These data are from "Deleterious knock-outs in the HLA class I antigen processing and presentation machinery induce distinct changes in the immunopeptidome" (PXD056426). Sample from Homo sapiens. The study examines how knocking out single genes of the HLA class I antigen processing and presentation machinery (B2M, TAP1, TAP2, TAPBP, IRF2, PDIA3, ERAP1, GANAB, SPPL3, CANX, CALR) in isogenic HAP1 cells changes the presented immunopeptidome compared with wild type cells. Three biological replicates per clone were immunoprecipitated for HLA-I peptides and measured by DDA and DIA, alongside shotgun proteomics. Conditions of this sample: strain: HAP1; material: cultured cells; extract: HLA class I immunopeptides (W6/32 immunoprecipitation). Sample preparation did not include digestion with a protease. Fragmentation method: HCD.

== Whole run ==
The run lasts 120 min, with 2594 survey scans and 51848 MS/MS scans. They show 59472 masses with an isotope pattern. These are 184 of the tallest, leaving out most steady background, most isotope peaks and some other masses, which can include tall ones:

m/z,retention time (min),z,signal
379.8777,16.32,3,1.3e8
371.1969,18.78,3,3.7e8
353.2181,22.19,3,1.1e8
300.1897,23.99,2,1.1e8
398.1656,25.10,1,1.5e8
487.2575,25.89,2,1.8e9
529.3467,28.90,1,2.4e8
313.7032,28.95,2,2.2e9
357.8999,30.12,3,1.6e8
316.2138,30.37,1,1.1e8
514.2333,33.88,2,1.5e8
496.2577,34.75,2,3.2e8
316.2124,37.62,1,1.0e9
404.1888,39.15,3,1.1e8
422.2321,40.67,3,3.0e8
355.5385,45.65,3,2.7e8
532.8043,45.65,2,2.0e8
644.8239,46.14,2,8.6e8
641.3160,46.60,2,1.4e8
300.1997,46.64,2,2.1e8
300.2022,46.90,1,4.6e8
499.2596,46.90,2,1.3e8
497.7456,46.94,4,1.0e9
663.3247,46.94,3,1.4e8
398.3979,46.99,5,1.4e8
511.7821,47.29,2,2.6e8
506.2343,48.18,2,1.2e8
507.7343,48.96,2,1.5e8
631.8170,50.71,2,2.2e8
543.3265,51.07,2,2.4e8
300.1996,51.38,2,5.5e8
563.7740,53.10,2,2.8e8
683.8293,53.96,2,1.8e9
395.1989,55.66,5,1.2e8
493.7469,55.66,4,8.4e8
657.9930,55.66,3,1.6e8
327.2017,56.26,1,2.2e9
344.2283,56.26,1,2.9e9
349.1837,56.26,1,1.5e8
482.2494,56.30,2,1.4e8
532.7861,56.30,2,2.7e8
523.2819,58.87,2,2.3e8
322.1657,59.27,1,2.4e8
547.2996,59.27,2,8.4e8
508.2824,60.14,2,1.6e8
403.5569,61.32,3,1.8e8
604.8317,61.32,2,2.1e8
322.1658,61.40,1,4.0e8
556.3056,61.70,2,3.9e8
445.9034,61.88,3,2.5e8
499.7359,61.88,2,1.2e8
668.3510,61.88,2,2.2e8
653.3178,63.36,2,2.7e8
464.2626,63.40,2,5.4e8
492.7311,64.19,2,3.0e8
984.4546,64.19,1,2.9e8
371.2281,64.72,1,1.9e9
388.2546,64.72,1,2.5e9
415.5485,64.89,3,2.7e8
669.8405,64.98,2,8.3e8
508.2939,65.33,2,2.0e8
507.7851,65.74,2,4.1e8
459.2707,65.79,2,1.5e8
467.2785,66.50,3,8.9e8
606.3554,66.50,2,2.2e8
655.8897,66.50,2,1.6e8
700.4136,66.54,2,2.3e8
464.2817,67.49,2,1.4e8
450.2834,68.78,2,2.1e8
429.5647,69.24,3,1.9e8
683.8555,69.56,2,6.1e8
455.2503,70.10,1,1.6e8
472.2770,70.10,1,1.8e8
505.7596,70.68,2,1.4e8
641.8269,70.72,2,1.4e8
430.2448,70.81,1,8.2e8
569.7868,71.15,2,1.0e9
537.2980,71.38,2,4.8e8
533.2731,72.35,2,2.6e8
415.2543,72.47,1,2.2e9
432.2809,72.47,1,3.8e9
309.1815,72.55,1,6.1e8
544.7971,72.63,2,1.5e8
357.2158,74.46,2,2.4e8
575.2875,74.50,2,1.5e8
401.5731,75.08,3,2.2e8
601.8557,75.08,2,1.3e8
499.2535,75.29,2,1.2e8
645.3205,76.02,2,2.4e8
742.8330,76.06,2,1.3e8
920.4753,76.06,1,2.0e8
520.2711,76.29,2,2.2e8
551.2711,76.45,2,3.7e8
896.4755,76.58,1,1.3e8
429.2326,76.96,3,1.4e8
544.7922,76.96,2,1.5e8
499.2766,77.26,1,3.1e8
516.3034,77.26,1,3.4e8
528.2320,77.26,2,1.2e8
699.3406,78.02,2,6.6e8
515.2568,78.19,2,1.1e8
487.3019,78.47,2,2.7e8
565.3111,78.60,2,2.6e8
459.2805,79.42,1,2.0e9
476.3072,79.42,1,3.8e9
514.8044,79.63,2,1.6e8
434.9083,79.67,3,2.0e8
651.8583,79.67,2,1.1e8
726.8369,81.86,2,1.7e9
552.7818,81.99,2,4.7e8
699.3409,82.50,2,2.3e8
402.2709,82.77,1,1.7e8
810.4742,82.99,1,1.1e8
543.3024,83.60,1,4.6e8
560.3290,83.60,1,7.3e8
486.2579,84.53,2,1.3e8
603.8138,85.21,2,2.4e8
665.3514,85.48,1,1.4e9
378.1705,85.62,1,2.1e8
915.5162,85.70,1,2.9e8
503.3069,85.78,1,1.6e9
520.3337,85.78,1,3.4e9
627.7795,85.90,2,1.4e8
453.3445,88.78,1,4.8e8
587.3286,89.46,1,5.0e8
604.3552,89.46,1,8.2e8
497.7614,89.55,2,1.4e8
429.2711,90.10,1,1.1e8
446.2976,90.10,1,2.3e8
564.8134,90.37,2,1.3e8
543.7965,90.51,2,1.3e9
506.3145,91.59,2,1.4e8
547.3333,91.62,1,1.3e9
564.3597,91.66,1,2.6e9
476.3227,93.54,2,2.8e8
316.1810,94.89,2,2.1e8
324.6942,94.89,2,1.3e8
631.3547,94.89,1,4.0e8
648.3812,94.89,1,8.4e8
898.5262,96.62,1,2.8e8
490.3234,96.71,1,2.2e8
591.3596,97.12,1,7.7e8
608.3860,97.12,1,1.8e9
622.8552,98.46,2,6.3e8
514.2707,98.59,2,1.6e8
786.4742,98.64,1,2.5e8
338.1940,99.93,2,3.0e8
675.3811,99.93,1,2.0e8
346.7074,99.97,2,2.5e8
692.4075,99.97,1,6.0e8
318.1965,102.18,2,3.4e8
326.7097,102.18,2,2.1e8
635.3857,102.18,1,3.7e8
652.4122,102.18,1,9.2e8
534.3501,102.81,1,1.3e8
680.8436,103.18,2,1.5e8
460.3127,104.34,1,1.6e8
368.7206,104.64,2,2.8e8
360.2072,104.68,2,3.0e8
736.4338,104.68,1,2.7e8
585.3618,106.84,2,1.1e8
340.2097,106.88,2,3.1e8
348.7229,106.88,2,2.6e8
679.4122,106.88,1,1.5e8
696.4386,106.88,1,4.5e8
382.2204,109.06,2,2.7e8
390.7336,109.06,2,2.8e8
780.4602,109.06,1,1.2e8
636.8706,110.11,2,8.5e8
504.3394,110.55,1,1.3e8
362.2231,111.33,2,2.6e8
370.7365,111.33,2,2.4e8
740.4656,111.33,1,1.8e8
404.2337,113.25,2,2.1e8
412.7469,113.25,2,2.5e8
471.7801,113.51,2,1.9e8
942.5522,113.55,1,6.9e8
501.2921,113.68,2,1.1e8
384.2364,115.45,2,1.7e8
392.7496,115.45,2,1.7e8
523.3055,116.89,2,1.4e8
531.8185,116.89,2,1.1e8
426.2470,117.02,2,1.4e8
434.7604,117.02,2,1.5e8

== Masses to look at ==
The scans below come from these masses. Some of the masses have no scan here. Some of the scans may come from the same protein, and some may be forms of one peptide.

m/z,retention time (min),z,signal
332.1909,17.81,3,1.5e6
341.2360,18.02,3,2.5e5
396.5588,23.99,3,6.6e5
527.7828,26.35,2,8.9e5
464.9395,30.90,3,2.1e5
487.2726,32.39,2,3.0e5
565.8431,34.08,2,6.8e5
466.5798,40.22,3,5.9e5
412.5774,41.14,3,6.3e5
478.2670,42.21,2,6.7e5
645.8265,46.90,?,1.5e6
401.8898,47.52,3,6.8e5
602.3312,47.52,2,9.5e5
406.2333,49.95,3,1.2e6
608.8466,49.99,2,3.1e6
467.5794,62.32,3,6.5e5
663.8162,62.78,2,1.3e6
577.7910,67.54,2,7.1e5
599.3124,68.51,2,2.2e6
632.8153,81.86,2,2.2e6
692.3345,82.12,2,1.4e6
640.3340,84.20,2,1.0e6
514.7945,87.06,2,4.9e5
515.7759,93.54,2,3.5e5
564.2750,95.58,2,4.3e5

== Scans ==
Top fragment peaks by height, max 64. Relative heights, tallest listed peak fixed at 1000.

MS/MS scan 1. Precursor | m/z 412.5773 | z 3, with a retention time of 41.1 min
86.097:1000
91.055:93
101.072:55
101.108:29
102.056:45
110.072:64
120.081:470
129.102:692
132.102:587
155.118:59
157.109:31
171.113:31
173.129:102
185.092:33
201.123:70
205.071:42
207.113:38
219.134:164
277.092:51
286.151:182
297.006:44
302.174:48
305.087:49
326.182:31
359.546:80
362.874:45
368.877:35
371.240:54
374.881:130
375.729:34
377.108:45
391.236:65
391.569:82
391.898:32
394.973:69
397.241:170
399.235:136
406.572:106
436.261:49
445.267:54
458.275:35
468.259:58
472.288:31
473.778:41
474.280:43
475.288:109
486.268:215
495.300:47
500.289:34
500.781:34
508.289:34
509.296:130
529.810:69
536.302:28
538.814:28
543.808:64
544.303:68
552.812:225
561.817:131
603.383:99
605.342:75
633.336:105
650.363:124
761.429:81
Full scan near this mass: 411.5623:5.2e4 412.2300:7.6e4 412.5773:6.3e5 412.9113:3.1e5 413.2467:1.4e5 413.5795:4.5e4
Fragment ions:
86.097 immonium L/I
101.108 immonium K
102.056 immonium E
120.081 immonium F
132.102 y1
201.123 y2-H2O
219.134 y2
286.151 b2
371.240 a3
375.729 y7++
399.235 b3
406.572 p-H2O+++
436.261 b7-H2O++
445.267 b7++
458.275 a4
468.259 b4-H2O
473.778 b8++
474.280 b8++ 13C
475.288 y5
486.268 b4
500.289 b9-H2O++
500.781 b9-NH3++
509.296 b9++
543.808 b10-H2O++
544.303 b10-NH3++
552.812 b10++
603.383 y6
605.342 a5
633.336 b5
761.429 b6
Rank 1: RELSFKKGASL (0.99)

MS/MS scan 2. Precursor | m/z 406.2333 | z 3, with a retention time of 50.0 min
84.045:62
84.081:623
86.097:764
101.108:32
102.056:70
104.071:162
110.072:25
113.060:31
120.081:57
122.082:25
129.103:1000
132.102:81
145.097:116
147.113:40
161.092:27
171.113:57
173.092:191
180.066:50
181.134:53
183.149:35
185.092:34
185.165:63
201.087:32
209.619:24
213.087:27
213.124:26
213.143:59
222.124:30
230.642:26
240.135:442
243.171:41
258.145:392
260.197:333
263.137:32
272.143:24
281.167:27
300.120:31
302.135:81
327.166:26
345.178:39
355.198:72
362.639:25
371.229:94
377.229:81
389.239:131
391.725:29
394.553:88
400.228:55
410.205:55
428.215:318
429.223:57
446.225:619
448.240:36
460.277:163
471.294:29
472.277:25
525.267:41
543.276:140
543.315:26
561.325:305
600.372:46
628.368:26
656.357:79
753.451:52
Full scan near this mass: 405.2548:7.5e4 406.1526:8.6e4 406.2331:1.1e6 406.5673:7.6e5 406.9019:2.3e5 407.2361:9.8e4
Fragment ions:
84.045 immonium E-H2O
84.081 immonium K-NH3
86.097 immonium L/I
101.108 a1
102.056 immonium E
132.102 y1
145.097 int TA-CO
173.092 int TA
185.092 int SP
201.087 int AE
230.642 y4++
240.135 b2-H2O
243.171 y2-NH3
258.145 b2
260.197 y2
263.137 b5-H2O++
272.143 b5++
281.167 y5++
302.135 int TAE
371.229 y3-H2O
377.229 y7-H2O++
389.239 y3
400.228 p-H2O+++
428.215 b4-H2O
446.225 b4
460.277 y4
525.267 b5-H2O
543.276 b5
543.315 y5-H2O
561.325 y5
628.368 a6
656.357 b6
753.451 y7-H2O
Rank 1: KETSPLTAEKL (0.95); or KESTPLTAEKL (0.05)
Two adjacent residues could be the other way round.

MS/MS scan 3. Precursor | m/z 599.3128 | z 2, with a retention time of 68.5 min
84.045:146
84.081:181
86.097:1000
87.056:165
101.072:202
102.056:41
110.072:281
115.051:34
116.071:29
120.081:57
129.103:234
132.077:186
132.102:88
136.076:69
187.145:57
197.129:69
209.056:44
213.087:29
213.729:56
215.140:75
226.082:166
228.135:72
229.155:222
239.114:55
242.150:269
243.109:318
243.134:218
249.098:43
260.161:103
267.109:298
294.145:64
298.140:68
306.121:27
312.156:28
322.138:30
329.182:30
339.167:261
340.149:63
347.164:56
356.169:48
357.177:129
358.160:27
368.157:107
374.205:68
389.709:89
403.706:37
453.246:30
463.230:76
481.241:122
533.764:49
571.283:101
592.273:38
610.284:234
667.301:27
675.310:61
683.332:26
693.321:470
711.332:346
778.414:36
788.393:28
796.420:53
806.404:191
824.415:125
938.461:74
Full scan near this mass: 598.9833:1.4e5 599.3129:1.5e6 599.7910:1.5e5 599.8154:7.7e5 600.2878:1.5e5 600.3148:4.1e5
Fragment ions:
84.045 immonium E-H2O
86.097 immonium L/I
87.056 immonium N
101.072 immonium Q
102.056 immonium E
110.072 immonium H
132.102 y1
187.145 int TI-CO
197.129 int TI-H2O
215.140 int TI
228.135 int IN
239.114 a2
242.150 y2-H2O
243.109 int NQ
243.134 y2-NH3
249.098 b2-H2O
260.161 y2
267.109 b2
329.182 int TIN
347.164 b6-H2O++
356.169 b6++
357.177 y3-NH3
368.157 b3
374.205 y3
403.706 b7-H2O++
453.246 a4
463.230 b4-H2O
481.241 b4
533.764 b9++
592.273 b5-H2O
610.284 b5
683.332 a6
693.321 b6-H2O
711.332 b6
796.420 a7
806.404 b7-H2O
824.415 b7
938.461 b8
Rank 1: HETIETINQL (0.99)

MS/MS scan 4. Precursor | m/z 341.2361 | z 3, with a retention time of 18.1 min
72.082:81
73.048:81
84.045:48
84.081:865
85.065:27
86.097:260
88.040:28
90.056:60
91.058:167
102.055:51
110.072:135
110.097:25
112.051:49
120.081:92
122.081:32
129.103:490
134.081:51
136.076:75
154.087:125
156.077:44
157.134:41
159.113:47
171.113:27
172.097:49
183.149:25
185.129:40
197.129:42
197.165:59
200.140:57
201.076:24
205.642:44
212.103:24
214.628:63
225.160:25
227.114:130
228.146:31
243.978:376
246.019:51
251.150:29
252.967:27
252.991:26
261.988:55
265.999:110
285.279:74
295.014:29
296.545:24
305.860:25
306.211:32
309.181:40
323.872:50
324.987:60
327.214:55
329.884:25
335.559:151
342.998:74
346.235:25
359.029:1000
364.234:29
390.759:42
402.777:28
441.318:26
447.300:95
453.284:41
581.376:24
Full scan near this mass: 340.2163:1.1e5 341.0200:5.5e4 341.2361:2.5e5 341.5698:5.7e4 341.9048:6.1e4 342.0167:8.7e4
Fragment ions:
84.081 immonium K-NH3
86.097 immonium L/I
90.056 y1
110.072 immonium H
225.160 b2-NH3
227.114 y2
335.559 p-NH3+++
390.759 y7++
441.318 b4
447.300 y8++
453.284 y4
581.376 y5
Rank 1: KLAKKILHA (0.99)

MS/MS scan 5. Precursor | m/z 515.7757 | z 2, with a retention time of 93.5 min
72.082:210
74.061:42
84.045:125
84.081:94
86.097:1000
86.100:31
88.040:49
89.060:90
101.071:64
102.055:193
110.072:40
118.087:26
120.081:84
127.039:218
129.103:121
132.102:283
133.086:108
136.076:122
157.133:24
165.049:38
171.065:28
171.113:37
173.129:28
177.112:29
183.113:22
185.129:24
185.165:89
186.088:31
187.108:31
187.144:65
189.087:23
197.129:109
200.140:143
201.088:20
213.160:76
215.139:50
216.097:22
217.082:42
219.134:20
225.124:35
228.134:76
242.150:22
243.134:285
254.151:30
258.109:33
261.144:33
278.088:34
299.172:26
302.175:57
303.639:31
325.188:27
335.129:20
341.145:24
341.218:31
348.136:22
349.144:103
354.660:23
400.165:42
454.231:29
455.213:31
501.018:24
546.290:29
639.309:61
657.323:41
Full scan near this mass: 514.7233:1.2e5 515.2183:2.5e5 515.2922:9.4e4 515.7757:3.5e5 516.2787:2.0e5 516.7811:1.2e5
Fragment ions: none made
Rank 1: unassigned

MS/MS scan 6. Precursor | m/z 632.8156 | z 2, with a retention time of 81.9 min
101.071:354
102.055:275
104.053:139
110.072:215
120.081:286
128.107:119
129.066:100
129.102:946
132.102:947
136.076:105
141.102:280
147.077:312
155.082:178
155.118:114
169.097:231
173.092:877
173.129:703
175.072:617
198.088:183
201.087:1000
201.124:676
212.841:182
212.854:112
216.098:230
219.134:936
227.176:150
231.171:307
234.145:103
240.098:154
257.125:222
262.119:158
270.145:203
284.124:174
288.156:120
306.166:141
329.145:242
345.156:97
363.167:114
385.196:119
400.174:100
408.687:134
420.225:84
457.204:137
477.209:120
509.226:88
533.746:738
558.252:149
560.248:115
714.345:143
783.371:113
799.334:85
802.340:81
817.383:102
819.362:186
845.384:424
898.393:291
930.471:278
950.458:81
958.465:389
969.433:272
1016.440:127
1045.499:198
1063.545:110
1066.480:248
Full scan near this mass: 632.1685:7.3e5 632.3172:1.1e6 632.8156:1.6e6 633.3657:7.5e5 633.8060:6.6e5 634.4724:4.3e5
Fragment ions:
101.071 immonium Q
102.055 immonium E
120.081 immonium F
132.102 y1
173.092 a2
201.087 b2
231.171 y2
329.145 b3
345.156 int TNF-H2O
363.167 int TNF
457.204 b4
477.209 int TNFN
558.252 b5
802.340 b7-NH3
819.362 b7
1016.440 b9-H2O
Rank 1: AEQQTNFNTVL (0.99)

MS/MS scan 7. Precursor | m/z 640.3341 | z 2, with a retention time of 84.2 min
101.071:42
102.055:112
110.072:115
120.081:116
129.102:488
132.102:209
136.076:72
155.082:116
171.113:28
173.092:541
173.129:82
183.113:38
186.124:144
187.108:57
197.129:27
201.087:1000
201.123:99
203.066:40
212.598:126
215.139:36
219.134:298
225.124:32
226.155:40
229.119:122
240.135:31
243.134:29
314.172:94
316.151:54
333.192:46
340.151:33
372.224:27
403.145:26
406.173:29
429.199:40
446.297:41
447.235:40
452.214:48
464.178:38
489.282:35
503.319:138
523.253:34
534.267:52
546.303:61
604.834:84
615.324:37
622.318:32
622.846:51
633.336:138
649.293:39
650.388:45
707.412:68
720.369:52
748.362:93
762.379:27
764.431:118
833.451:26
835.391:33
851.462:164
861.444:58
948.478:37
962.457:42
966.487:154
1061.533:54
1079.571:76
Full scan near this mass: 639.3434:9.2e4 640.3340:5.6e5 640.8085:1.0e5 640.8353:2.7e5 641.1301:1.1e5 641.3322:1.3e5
Fragment ions:
102.055 immonium E
120.081 immonium F
132.102 y1
173.092 a2
186.124 int GK
187.108 int VS
201.087 b2
201.123 y2-H2O
203.066 int DS
215.139 int EL-CO
219.134 y2
225.124 int EL-H2O
229.119 int LD
243.134 int EL
314.172 b3
316.151 int LDS
333.192 int FGK
372.224 int GKVS
429.199 b4
446.297 y4
503.319 y5
650.388 y6
707.412 y7
764.431 y8
833.451 y9-H2O
851.462 y9
948.478 y10-H2O
962.457 b10
966.487 y10
1061.533 b11
1079.571 y11
Rank 1: AELDSGGFGKVSL (0.99)

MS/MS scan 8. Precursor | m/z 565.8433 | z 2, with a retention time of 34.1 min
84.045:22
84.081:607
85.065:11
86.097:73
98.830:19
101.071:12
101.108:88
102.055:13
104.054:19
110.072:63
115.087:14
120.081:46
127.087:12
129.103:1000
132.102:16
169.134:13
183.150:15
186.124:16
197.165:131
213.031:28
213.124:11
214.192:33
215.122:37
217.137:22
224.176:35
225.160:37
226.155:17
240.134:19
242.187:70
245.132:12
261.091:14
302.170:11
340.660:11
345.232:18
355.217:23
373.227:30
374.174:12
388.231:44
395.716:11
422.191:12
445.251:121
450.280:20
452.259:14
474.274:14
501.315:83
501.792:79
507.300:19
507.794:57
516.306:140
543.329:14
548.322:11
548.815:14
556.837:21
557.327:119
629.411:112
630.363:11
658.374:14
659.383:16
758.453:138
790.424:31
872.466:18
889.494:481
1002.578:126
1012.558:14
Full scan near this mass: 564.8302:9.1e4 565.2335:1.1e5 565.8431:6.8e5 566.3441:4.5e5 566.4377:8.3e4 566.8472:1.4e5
Fragment ions:
84.045 immonium E-H2O
84.081 immonium K-NH3
86.097 immonium L/I
101.108 a1
102.055 immonium E
104.054 immonium M
214.192 a2
217.137 int IM-CO
224.176 b2-H2O
225.160 b2-NH3
242.187 b2
245.132 int IM
261.091 int ME
345.232 a3
355.217 b3-H2O
373.227 b3
374.174 int IME
388.231 y3
445.251 y7++
450.280 b7++
501.315 y4
501.792 y8++
507.300 b8++
556.837 p-H2O++
557.327 p-NH3++
629.411 y5
630.363 b5
758.453 y6
872.466 y7-NH3
889.494 y7
1002.578 y8
Rank 1: KIMEKIRNV (0.99)

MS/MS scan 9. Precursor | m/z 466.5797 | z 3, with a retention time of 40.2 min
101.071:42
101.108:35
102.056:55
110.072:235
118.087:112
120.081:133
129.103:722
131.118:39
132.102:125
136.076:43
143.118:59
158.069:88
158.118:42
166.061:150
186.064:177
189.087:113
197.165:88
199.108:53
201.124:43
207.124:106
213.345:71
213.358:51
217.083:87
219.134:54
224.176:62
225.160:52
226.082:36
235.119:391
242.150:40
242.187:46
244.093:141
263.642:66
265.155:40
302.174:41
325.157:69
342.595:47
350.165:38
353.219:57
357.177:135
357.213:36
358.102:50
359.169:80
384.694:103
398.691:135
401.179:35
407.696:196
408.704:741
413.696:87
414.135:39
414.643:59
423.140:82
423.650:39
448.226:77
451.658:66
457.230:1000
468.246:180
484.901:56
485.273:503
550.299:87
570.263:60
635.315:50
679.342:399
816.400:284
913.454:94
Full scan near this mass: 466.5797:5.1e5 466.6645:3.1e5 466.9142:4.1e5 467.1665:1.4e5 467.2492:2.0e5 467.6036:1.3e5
Fragment ions:
101.071 immonium Q
101.108 a1
102.056 immonium E
110.072 immonium H
118.087 y1
120.081 immonium F
207.124 int PH-CO
224.176 b2-H2O
225.160 b2-NH3
235.119 int PH
242.150 int LQ
242.187 b2
244.093 int QD
265.155 y2
353.219 b3-NH3
357.177 int LQD
408.704 y6++
448.226 y7-H2O++
457.230 y7++
468.246 b4-NH3
485.273 b4
550.299 y4
570.263 y9-NH3++
635.315 y10++
679.342 y5
816.400 y6
913.454 y7
Rank 1: KLQDPHEREFV (0.99)

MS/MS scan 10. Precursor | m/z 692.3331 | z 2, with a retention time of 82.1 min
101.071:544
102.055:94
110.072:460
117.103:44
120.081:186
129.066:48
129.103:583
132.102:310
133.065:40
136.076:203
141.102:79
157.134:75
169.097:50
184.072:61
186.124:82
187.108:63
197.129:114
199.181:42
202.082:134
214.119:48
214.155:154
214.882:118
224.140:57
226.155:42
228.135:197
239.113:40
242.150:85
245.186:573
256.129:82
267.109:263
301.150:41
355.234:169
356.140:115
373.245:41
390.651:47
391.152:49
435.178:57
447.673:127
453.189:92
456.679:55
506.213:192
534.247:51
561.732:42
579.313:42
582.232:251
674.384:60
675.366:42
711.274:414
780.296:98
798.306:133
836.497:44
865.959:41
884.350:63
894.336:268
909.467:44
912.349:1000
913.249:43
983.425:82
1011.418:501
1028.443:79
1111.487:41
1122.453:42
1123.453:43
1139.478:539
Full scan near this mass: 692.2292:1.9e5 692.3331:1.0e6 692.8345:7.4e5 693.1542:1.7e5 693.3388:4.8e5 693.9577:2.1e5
Fragment ions:
101.071 immonium Q
102.055 immonium E
110.072 immonium H
132.102 y1
184.072 int SN-H2O
186.124 int NV-CO
202.082 int SN
214.119 int NV
214.155 int QI-CO
228.135 int VQ
239.113 a2
242.150 int QI
245.186 y2
267.109 b2
301.150 int SNV
355.234 y3-H2O
356.140 b5++
373.245 y3
390.651 b6-H2O++
435.178 b3-H2O
447.673 b7-H2O++
453.189 b3
456.679 b7++
506.213 b8++
561.732 b9-NH3++
582.232 b4
711.274 b5
780.296 b6-H2O
798.306 b6
884.350 a7
894.336 b7-H2O
912.349 b7
983.425 a8
1011.418 b8
1111.487 a9
1122.453 b9-NH3
1123.453 b9-NH3 13C
1139.478 b9
Rank 1: HEWEESNVQIL (0.99)

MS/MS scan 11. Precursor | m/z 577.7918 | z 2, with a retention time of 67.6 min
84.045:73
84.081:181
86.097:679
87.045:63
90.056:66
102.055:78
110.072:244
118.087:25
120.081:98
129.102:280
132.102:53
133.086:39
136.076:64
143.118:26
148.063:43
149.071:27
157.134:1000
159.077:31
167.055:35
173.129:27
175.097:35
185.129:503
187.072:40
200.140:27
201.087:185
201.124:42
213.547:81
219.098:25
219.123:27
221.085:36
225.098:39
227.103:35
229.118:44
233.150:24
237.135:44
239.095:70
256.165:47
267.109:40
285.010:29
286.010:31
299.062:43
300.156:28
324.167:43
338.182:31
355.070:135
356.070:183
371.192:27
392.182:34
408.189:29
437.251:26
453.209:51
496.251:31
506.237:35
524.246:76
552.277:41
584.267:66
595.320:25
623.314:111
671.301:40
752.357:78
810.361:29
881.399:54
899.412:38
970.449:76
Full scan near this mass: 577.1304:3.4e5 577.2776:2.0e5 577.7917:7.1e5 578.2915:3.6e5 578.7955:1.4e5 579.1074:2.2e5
Fragment ions:
84.045 immonium E-H2O
86.097 immonium L/I
90.056 y1
102.055 immonium E
110.072 immonium H
157.134 a2
159.077 int AD-CO
173.129 int LS-CO
185.129 b2
187.072 int AD
201.087 y2-H2O
201.124 int LS
219.098 y2
225.098 int SH
229.118 int DL
237.135 int HV
256.165 b3
300.156 int LAD
324.167 int SHV
338.182 int LSH
371.192 b4
437.251 int LSHV
453.209 int DLSH
584.267 y5
671.301 y6
881.399 y8-H2O
899.412 y8
970.449 y9
Rank 1: ALADLSHVEEA (0.99)

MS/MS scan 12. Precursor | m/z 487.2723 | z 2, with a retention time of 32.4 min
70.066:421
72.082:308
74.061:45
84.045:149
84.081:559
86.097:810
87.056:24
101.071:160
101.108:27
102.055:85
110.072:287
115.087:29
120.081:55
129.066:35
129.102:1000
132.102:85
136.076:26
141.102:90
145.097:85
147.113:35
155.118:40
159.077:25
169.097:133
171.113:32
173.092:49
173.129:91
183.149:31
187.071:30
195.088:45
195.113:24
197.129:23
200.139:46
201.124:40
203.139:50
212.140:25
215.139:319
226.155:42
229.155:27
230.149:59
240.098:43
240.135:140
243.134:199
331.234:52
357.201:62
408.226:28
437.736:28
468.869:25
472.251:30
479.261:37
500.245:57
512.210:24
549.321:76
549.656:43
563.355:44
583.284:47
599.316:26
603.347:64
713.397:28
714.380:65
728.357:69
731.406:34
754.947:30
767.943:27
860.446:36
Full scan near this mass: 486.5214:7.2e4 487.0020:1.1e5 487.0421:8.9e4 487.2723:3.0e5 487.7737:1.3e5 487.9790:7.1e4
Fragment ions:
74.061 immonium T
84.045 immonium E-H2O
84.081 immonium K-NH3
86.097 immonium L/I
87.056 immonium N
101.071 immonium Q
101.108 immonium K
102.055 immonium E
132.102 y1
203.139 y2
215.139 a2
243.134 b2
331.234 y3
357.201 y7-H2O++
603.347 y6
713.397 y7-H2O
714.380 y7-NH3
731.406 y7
860.446 y8
Rank 1: IEQGNTKAL (0.99)

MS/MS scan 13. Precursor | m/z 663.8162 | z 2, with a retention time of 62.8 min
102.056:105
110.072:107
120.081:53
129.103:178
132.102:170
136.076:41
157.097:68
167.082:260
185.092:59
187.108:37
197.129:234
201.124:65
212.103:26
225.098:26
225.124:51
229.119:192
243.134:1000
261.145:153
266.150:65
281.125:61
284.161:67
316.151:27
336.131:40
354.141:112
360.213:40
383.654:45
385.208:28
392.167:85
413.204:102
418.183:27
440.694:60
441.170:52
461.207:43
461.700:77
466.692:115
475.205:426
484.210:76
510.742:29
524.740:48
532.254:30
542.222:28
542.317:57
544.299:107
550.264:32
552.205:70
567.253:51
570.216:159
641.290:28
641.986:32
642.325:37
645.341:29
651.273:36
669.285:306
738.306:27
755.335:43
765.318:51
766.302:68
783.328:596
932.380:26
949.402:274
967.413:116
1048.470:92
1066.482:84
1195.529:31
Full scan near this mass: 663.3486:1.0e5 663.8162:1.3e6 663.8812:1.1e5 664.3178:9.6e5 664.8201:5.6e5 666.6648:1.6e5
Fragment ions:
102.056 immonium E
110.072 immonium H
132.102 y1
157.097 int PS-CO
167.082 int PS-H2O
185.092 int PS
187.108 int SV
201.124 int EV-CO
212.103 int NP
225.098 int HS
229.119 int EV
243.134 y2-H2O
261.145 y2
266.150 int PSV-H2O
284.161 int PSV
316.151 int SEV
336.131 b3-H2O
354.141 b3
360.213 y3
383.654 b7-NH3++
392.167 b7++
413.204 int PSVE
440.694 b8++
441.170 b4
475.205 b9-H2O++
484.210 b9++
524.740 b10-H2O++
542.222 a5
544.299 y5
552.205 b5-H2O
570.216 b5
641.290 a6
651.273 b6-H2O
669.285 b6
755.335 a7
765.318 b7-H2O
766.302 b7-NH3
783.328 b7
949.402 b9-H2O
967.413 b9
1048.470 b10-H2O
1066.482 b10
1195.529 b11
Rank 1: SEHSEVNPSVEL (0.99)

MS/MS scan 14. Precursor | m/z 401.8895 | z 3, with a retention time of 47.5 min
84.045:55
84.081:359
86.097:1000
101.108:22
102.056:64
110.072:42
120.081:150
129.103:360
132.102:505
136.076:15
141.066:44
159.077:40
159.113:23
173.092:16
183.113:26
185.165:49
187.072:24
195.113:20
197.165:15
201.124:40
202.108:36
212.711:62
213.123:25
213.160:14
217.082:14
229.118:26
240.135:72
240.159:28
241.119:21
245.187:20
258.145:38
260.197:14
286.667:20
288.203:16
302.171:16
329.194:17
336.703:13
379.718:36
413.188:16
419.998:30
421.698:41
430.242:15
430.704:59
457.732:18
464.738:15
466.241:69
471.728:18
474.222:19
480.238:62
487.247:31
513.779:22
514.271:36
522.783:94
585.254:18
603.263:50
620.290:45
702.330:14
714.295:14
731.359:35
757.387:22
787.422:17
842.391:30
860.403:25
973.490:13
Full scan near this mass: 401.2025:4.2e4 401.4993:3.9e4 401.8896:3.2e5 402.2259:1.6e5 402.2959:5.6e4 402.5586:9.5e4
Fragment ions:
84.045 immonium E-H2O
84.081 immonium K-NH3
86.097 immonium L/I
101.108 a1
102.056 immonium E
132.102 y1
173.092 b3++
185.165 int VL-CO
201.124 int EV-CO
213.160 int VL
217.082 int ES
229.118 int EV
240.135 b2-H2O
241.119 b2-NH3
245.187 y2
258.145 b2
421.698 b7-H2O++
430.242 y7++
430.704 b7++
471.728 b8-NH3++
474.222 b4
480.238 b8++
585.254 b5-H2O
603.263 b5
731.359 b6
842.391 b7-H2O
860.403 b7
Rank 1: KESEEKEVLL (0.99)

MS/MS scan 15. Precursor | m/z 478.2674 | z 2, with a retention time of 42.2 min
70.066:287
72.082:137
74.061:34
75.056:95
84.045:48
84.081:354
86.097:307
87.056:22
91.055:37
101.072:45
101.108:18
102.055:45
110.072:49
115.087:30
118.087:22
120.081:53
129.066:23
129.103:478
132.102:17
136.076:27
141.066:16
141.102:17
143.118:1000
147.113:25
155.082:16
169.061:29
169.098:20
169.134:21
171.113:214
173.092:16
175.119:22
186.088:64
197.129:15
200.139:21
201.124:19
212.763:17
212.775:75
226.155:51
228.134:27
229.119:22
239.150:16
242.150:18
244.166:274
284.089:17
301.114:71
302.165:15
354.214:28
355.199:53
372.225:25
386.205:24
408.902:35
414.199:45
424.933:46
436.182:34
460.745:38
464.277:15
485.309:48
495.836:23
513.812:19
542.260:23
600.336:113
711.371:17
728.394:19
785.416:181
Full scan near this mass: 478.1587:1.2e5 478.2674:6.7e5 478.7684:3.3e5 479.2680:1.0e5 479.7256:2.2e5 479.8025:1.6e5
Fragment ions:
70.066 immonium P
84.045 immonium Q-NH3
84.081 immonium K-NH3
86.097 immonium L/I
101.072 immonium Q
101.108 immonium K
129.103 y1-H2O
143.118 a2
147.113 y1
171.113 b2
186.088 int GQ
200.139 a3
201.124 int DI-CO
226.155 y2-H2O
228.134 b3
229.119 int DI
242.150 int IQ
244.166 y2
301.114 int GQD
354.214 y3-H2O
355.199 y3-NH3
372.225 y3
414.199 int IGQD
485.309 y4
600.336 y5
711.371 y6-NH3
728.394 y6
785.416 y7
Rank 1: GIGQDIQPK (0.99)

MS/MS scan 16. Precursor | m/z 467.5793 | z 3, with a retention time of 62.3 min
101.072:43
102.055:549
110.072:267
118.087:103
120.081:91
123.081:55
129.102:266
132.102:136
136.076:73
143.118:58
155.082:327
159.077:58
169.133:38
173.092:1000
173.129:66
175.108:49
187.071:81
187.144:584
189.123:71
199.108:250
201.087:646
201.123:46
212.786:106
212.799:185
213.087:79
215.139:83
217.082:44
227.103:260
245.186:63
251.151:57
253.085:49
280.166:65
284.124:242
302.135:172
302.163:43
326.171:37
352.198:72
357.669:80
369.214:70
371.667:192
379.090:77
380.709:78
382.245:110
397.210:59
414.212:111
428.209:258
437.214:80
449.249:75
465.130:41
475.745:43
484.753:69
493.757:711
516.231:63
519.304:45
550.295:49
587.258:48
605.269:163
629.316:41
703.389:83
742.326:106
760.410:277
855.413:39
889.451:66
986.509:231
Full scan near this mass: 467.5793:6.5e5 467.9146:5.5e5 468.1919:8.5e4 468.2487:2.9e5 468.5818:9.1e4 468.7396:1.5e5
Fragment ions:
102.055 immonium E
110.072 immonium H
132.102 y1
155.082 int GP
159.077 int EG-CO
173.092 a2
187.071 int EG
187.144 int TL-CO
199.108 int PE-CO
201.087 b2
215.139 int TL
227.103 int PE
245.186 y2
251.151 int HL
284.124 b3-H2O
302.135 b3
352.198 y6++
380.709 y7++
382.245 y3
397.210 b4-H2O
484.753 y9-H2O++
493.757 y9++
519.304 y4
550.295 y10++
605.269 int PEGPSH
703.389 y6
760.410 y7
889.451 y8
986.509 y9
Rank 1: AETLPEGPSHHLL (0.99)

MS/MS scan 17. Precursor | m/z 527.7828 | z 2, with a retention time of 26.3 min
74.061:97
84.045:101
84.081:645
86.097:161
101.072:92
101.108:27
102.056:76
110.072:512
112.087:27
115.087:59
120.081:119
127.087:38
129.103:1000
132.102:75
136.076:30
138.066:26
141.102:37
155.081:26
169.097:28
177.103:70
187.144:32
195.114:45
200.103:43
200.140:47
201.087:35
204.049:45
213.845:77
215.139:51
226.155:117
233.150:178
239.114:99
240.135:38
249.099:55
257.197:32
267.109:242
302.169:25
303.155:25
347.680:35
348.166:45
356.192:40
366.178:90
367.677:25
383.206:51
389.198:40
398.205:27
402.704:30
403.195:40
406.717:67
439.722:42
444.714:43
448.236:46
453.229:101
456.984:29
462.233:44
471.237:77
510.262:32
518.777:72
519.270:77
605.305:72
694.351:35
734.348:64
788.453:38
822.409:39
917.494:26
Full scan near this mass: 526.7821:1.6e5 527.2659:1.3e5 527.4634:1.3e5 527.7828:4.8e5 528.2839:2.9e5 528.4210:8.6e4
Fragment ions:
74.061 immonium T
84.045 immonium E-H2O
84.081 immonium K-NH3
86.097 immonium L/I
101.072 immonium Q
101.108 immonium K
102.056 immonium E
110.072 immonium H
132.102 y1
215.139 y2-H2O
233.150 y2
239.114 a2
249.099 b2-H2O
267.109 b2
303.155 b5-H2O++
347.680 b6++
348.166 b3-H2O
366.178 b3
402.704 b7-H2O++
403.195 b7-NH3++
453.229 b8-H2O++
462.233 b8++
518.777 p-H2O++
519.270 p-NH3++
605.305 b5-H2O
694.351 b6
788.453 y7
822.409 b7
917.494 y8
Rank 1: HEVKEAQTL (0.99)

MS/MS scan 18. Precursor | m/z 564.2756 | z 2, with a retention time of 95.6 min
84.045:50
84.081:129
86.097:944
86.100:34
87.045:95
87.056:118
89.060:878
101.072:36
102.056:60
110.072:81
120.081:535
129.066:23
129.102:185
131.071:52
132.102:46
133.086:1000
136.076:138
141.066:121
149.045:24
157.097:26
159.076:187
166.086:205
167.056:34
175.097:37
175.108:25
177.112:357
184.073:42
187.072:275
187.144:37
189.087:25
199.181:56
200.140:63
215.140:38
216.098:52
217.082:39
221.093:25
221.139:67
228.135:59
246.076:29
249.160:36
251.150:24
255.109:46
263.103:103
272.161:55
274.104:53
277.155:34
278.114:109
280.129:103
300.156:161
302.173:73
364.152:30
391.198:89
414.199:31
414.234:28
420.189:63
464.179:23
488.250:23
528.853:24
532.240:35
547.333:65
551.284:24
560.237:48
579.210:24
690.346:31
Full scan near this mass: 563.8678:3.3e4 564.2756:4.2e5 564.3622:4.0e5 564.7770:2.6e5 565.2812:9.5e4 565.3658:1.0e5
Fragment ions:
84.045 immonium E-H2O
86.097 immonium L/I
87.056 immonium N
102.056 immonium E
120.081 immonium F
136.076 immonium Y
159.076 a2
166.086 y1
187.072 b2
263.103 y2-NH3
272.161 a3
280.129 y2
300.156 b3
364.152 y3-NH3
391.198 int IYN
420.189 y4-H2O
551.284 y5
560.237 b5-NH3
690.346 b6
Rank 1: GEIYNIGTNF (0.99)

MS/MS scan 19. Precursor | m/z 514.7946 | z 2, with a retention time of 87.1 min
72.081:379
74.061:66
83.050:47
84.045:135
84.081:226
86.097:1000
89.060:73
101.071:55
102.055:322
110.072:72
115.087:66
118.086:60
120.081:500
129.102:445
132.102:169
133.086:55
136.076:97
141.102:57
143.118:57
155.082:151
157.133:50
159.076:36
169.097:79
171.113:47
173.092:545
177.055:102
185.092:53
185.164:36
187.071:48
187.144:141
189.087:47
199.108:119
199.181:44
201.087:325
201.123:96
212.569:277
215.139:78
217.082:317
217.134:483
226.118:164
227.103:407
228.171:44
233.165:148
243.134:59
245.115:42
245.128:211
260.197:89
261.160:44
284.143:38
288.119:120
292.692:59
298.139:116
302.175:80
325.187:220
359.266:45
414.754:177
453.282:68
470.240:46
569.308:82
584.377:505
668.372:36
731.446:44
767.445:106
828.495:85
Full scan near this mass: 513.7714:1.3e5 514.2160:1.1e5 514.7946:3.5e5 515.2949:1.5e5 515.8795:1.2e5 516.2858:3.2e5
Fragment ions:
72.081 immonium V
84.045 immonium E-H2O
84.081 immonium K-NH3
86.097 immonium L/I
101.071 immonium Q
102.055 immonium E
120.081 immonium F
132.102 y1
173.092 a2
199.108 int EP-CO
201.087 b2
217.134 int PF-CO
226.118 int PQ
227.103 int EP
228.171 int VK
245.128 int PF
260.197 y2
292.692 y5++
298.139 b3
325.187 int PQV
359.266 y3
414.754 y7++
453.282 int PQVK
470.240 int PFPQ
569.308 int PFPQV
584.377 y5
731.446 y6
828.495 y7
Rank 1: AEPFPQVKL (0.99)

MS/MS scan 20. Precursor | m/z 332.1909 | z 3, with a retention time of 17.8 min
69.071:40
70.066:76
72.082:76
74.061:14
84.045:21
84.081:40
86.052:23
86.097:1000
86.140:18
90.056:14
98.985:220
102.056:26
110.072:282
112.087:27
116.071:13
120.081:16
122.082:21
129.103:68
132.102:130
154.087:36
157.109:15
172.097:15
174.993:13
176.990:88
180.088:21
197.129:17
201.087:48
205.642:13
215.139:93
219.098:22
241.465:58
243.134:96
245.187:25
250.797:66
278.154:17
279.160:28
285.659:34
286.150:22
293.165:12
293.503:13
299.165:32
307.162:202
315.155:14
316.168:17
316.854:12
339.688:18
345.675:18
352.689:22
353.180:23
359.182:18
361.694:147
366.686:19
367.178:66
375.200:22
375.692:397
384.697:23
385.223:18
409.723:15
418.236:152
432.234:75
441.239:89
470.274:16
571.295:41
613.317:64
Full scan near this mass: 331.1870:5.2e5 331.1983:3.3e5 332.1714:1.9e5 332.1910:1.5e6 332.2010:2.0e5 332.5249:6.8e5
Fragment ions:
84.045 immonium E-H2O
86.097 immonium L/I
102.056 immonium E
110.072 immonium H
112.087 immonium R-NH3
132.102 y1
245.187 y2
286.150 b2
307.162 b6++
366.686 b7-H2O++
367.178 b7-NH3++
375.692 b7++
432.234 b8++
613.317 b6
Rank 1: REGGGRHII (0.95)

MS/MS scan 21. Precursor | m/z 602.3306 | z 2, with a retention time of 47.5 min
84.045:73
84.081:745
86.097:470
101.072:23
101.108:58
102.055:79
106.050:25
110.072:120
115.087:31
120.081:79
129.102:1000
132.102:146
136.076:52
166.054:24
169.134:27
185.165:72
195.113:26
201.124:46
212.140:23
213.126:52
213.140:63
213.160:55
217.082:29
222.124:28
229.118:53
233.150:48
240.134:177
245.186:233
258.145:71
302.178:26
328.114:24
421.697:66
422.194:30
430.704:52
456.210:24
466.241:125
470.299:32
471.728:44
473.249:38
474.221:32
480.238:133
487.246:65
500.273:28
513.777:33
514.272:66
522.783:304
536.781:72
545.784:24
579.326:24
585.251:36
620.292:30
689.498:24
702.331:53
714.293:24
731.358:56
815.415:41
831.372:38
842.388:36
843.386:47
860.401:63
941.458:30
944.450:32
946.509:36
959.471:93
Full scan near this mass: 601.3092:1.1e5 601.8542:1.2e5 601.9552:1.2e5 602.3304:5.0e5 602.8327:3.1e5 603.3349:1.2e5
The same neutral mass as scan 14, in a different charge state and at about the same time. The peaks in common include that scan's b2, b4, b6, b7, b7++, b8++, y1 and y2.
Fragment ions:
84.045 immonium E-H2O
84.081 immonium K-NH3
86.097 immonium L/I
101.108 a1
102.055 immonium E
132.102 y1
240.134 b2-H2O
245.186 y2
258.145 b2
421.697 b7-H2O++
422.194 b7-NH3++
430.704 b7++
456.210 b4-H2O
470.299 int KEVL
471.728 b8-NH3++
474.221 b4
480.238 b8++
536.781 b9++
585.251 b5-H2O
731.358 b6
842.388 b7-H2O
860.401 b7
941.458 b8-H2O
946.509 y8
959.471 b8
Rank 1: KESEEKEVLL (0.99)

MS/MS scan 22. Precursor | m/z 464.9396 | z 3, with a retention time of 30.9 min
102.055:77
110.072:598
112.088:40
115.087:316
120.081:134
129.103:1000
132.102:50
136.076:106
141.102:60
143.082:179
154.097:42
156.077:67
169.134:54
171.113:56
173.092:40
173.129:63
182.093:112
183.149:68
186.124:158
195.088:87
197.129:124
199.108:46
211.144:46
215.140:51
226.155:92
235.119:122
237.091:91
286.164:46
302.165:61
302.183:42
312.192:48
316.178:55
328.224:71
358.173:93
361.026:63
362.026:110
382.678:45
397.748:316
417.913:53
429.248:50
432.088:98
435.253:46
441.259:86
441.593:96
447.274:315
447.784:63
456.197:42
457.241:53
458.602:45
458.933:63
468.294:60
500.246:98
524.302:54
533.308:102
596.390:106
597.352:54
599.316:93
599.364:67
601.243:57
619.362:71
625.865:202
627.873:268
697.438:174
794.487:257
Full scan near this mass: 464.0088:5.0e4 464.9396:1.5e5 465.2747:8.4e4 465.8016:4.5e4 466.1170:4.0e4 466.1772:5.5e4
Fragment ions:
112.088 immonium R-NH3
115.087 a2
143.082 b2
182.093 b3-H2O
197.129 y2-H2O
215.140 y2
312.192 y3
358.173 int GKGD
397.748 y7++
441.259 y13+++
441.593 y13+++ 13C
458.933 p-H2O+++
468.294 y4
500.246 b6
524.302 y10-H2O++
533.308 y10++
596.390 y5
597.352 y11++
599.316 b7
625.865 y12++
697.438 y6
794.487 y7
Rank 1: AAGKGDVPTKRPPV (0.99)

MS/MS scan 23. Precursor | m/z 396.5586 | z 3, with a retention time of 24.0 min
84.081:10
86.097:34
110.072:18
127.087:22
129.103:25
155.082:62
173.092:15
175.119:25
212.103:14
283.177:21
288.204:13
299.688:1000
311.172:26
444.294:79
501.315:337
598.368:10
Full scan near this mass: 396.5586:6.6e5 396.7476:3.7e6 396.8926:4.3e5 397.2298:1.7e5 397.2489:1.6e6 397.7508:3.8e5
Fragment ions:
86.097 immonium L/I
110.072 immonium H
127.087 a2
155.082 b2
299.688 y6++
444.294 y4
501.315 y5
598.368 y6
Rank 1: PGHQGIPGRVGL (0.90)

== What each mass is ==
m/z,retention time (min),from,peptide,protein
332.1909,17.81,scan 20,REGGGRHII,PRRC2B
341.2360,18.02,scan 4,KLAKKILHA,BRD9
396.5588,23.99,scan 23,PGHQGIPGRVGL,-
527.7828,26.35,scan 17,HEVKEAQTL,MACF1
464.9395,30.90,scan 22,AAGKGDVPTKRPPV,RPL7A
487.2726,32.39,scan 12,IEQGNTKAL,EXOSC4
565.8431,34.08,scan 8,KIMEKIRNV,SLFN11 (or a close relative)
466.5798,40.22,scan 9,KLQDPHEREFV,SMARCD1
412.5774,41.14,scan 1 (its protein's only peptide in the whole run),RELSFKKGASL,SRGAP2 (or a close relative) (rests on one peptide)
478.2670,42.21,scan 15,GIGQDIQPK,RPL7A
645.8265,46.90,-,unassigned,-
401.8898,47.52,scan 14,KESEEKEVLL,PPP4R3A
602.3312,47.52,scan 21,KESEEKEVLL,PPP4R3A
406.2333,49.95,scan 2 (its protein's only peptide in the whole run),KETSPLTAEKL,CCND2 (rests on one peptide)
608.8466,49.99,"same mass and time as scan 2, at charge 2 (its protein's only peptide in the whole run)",KETSPLTAEKL,CCND2 (rests on one peptide)
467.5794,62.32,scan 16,AETLPEGPSHHLL,AKNA
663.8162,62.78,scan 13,SEHSEVNPSVEL,AKNA
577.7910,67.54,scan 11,ALADLSHVEEA,EXOSC4
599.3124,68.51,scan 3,HETIETINQL,SMARCD1
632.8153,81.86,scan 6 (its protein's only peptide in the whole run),AEQQTNFNTVL,RB1CC1 (rests on one peptide)
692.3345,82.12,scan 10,HEWEESNVQIL,ZFC3H1
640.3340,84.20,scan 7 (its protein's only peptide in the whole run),AELDSGGFGKVSL,RIPK1 (rests on one peptide)
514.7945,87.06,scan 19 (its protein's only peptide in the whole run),AEPFPQVKL,PRKD3 (rests on one peptide)
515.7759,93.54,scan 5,unassigned,-
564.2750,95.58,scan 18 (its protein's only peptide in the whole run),GEIYNIGTNF,TGDS (rests on one peptide)

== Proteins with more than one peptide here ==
- Scans 3 and 9: 2 peptides of SWI/SNF-related matrix-associated actin-dependent regulator of chromatin subfamily D member 1 (SMARCD1, Q96GM5). These scans cover residues 327-337 and 425-434 of its 515 residues.
- Scans 11 and 12: 2 peptides of Exosome complex component RRP41 (EXOSC4, Q9NPD3). These scans cover residues 41-49 and 169-179 of its 245 residues.
- Scans 13 and 16: 2 peptides of Microtubule organization protein AKNA (AKNA, Q7Z591). These scans cover residues 184-195 and 232-244 of its 1439 residues.
- Scans 15 and 22: 2 peptides of Large ribosomal subunit protein eL8 (RPL7A, P62424). These scans cover residues 40-48 and 122-135 of its 266 residues.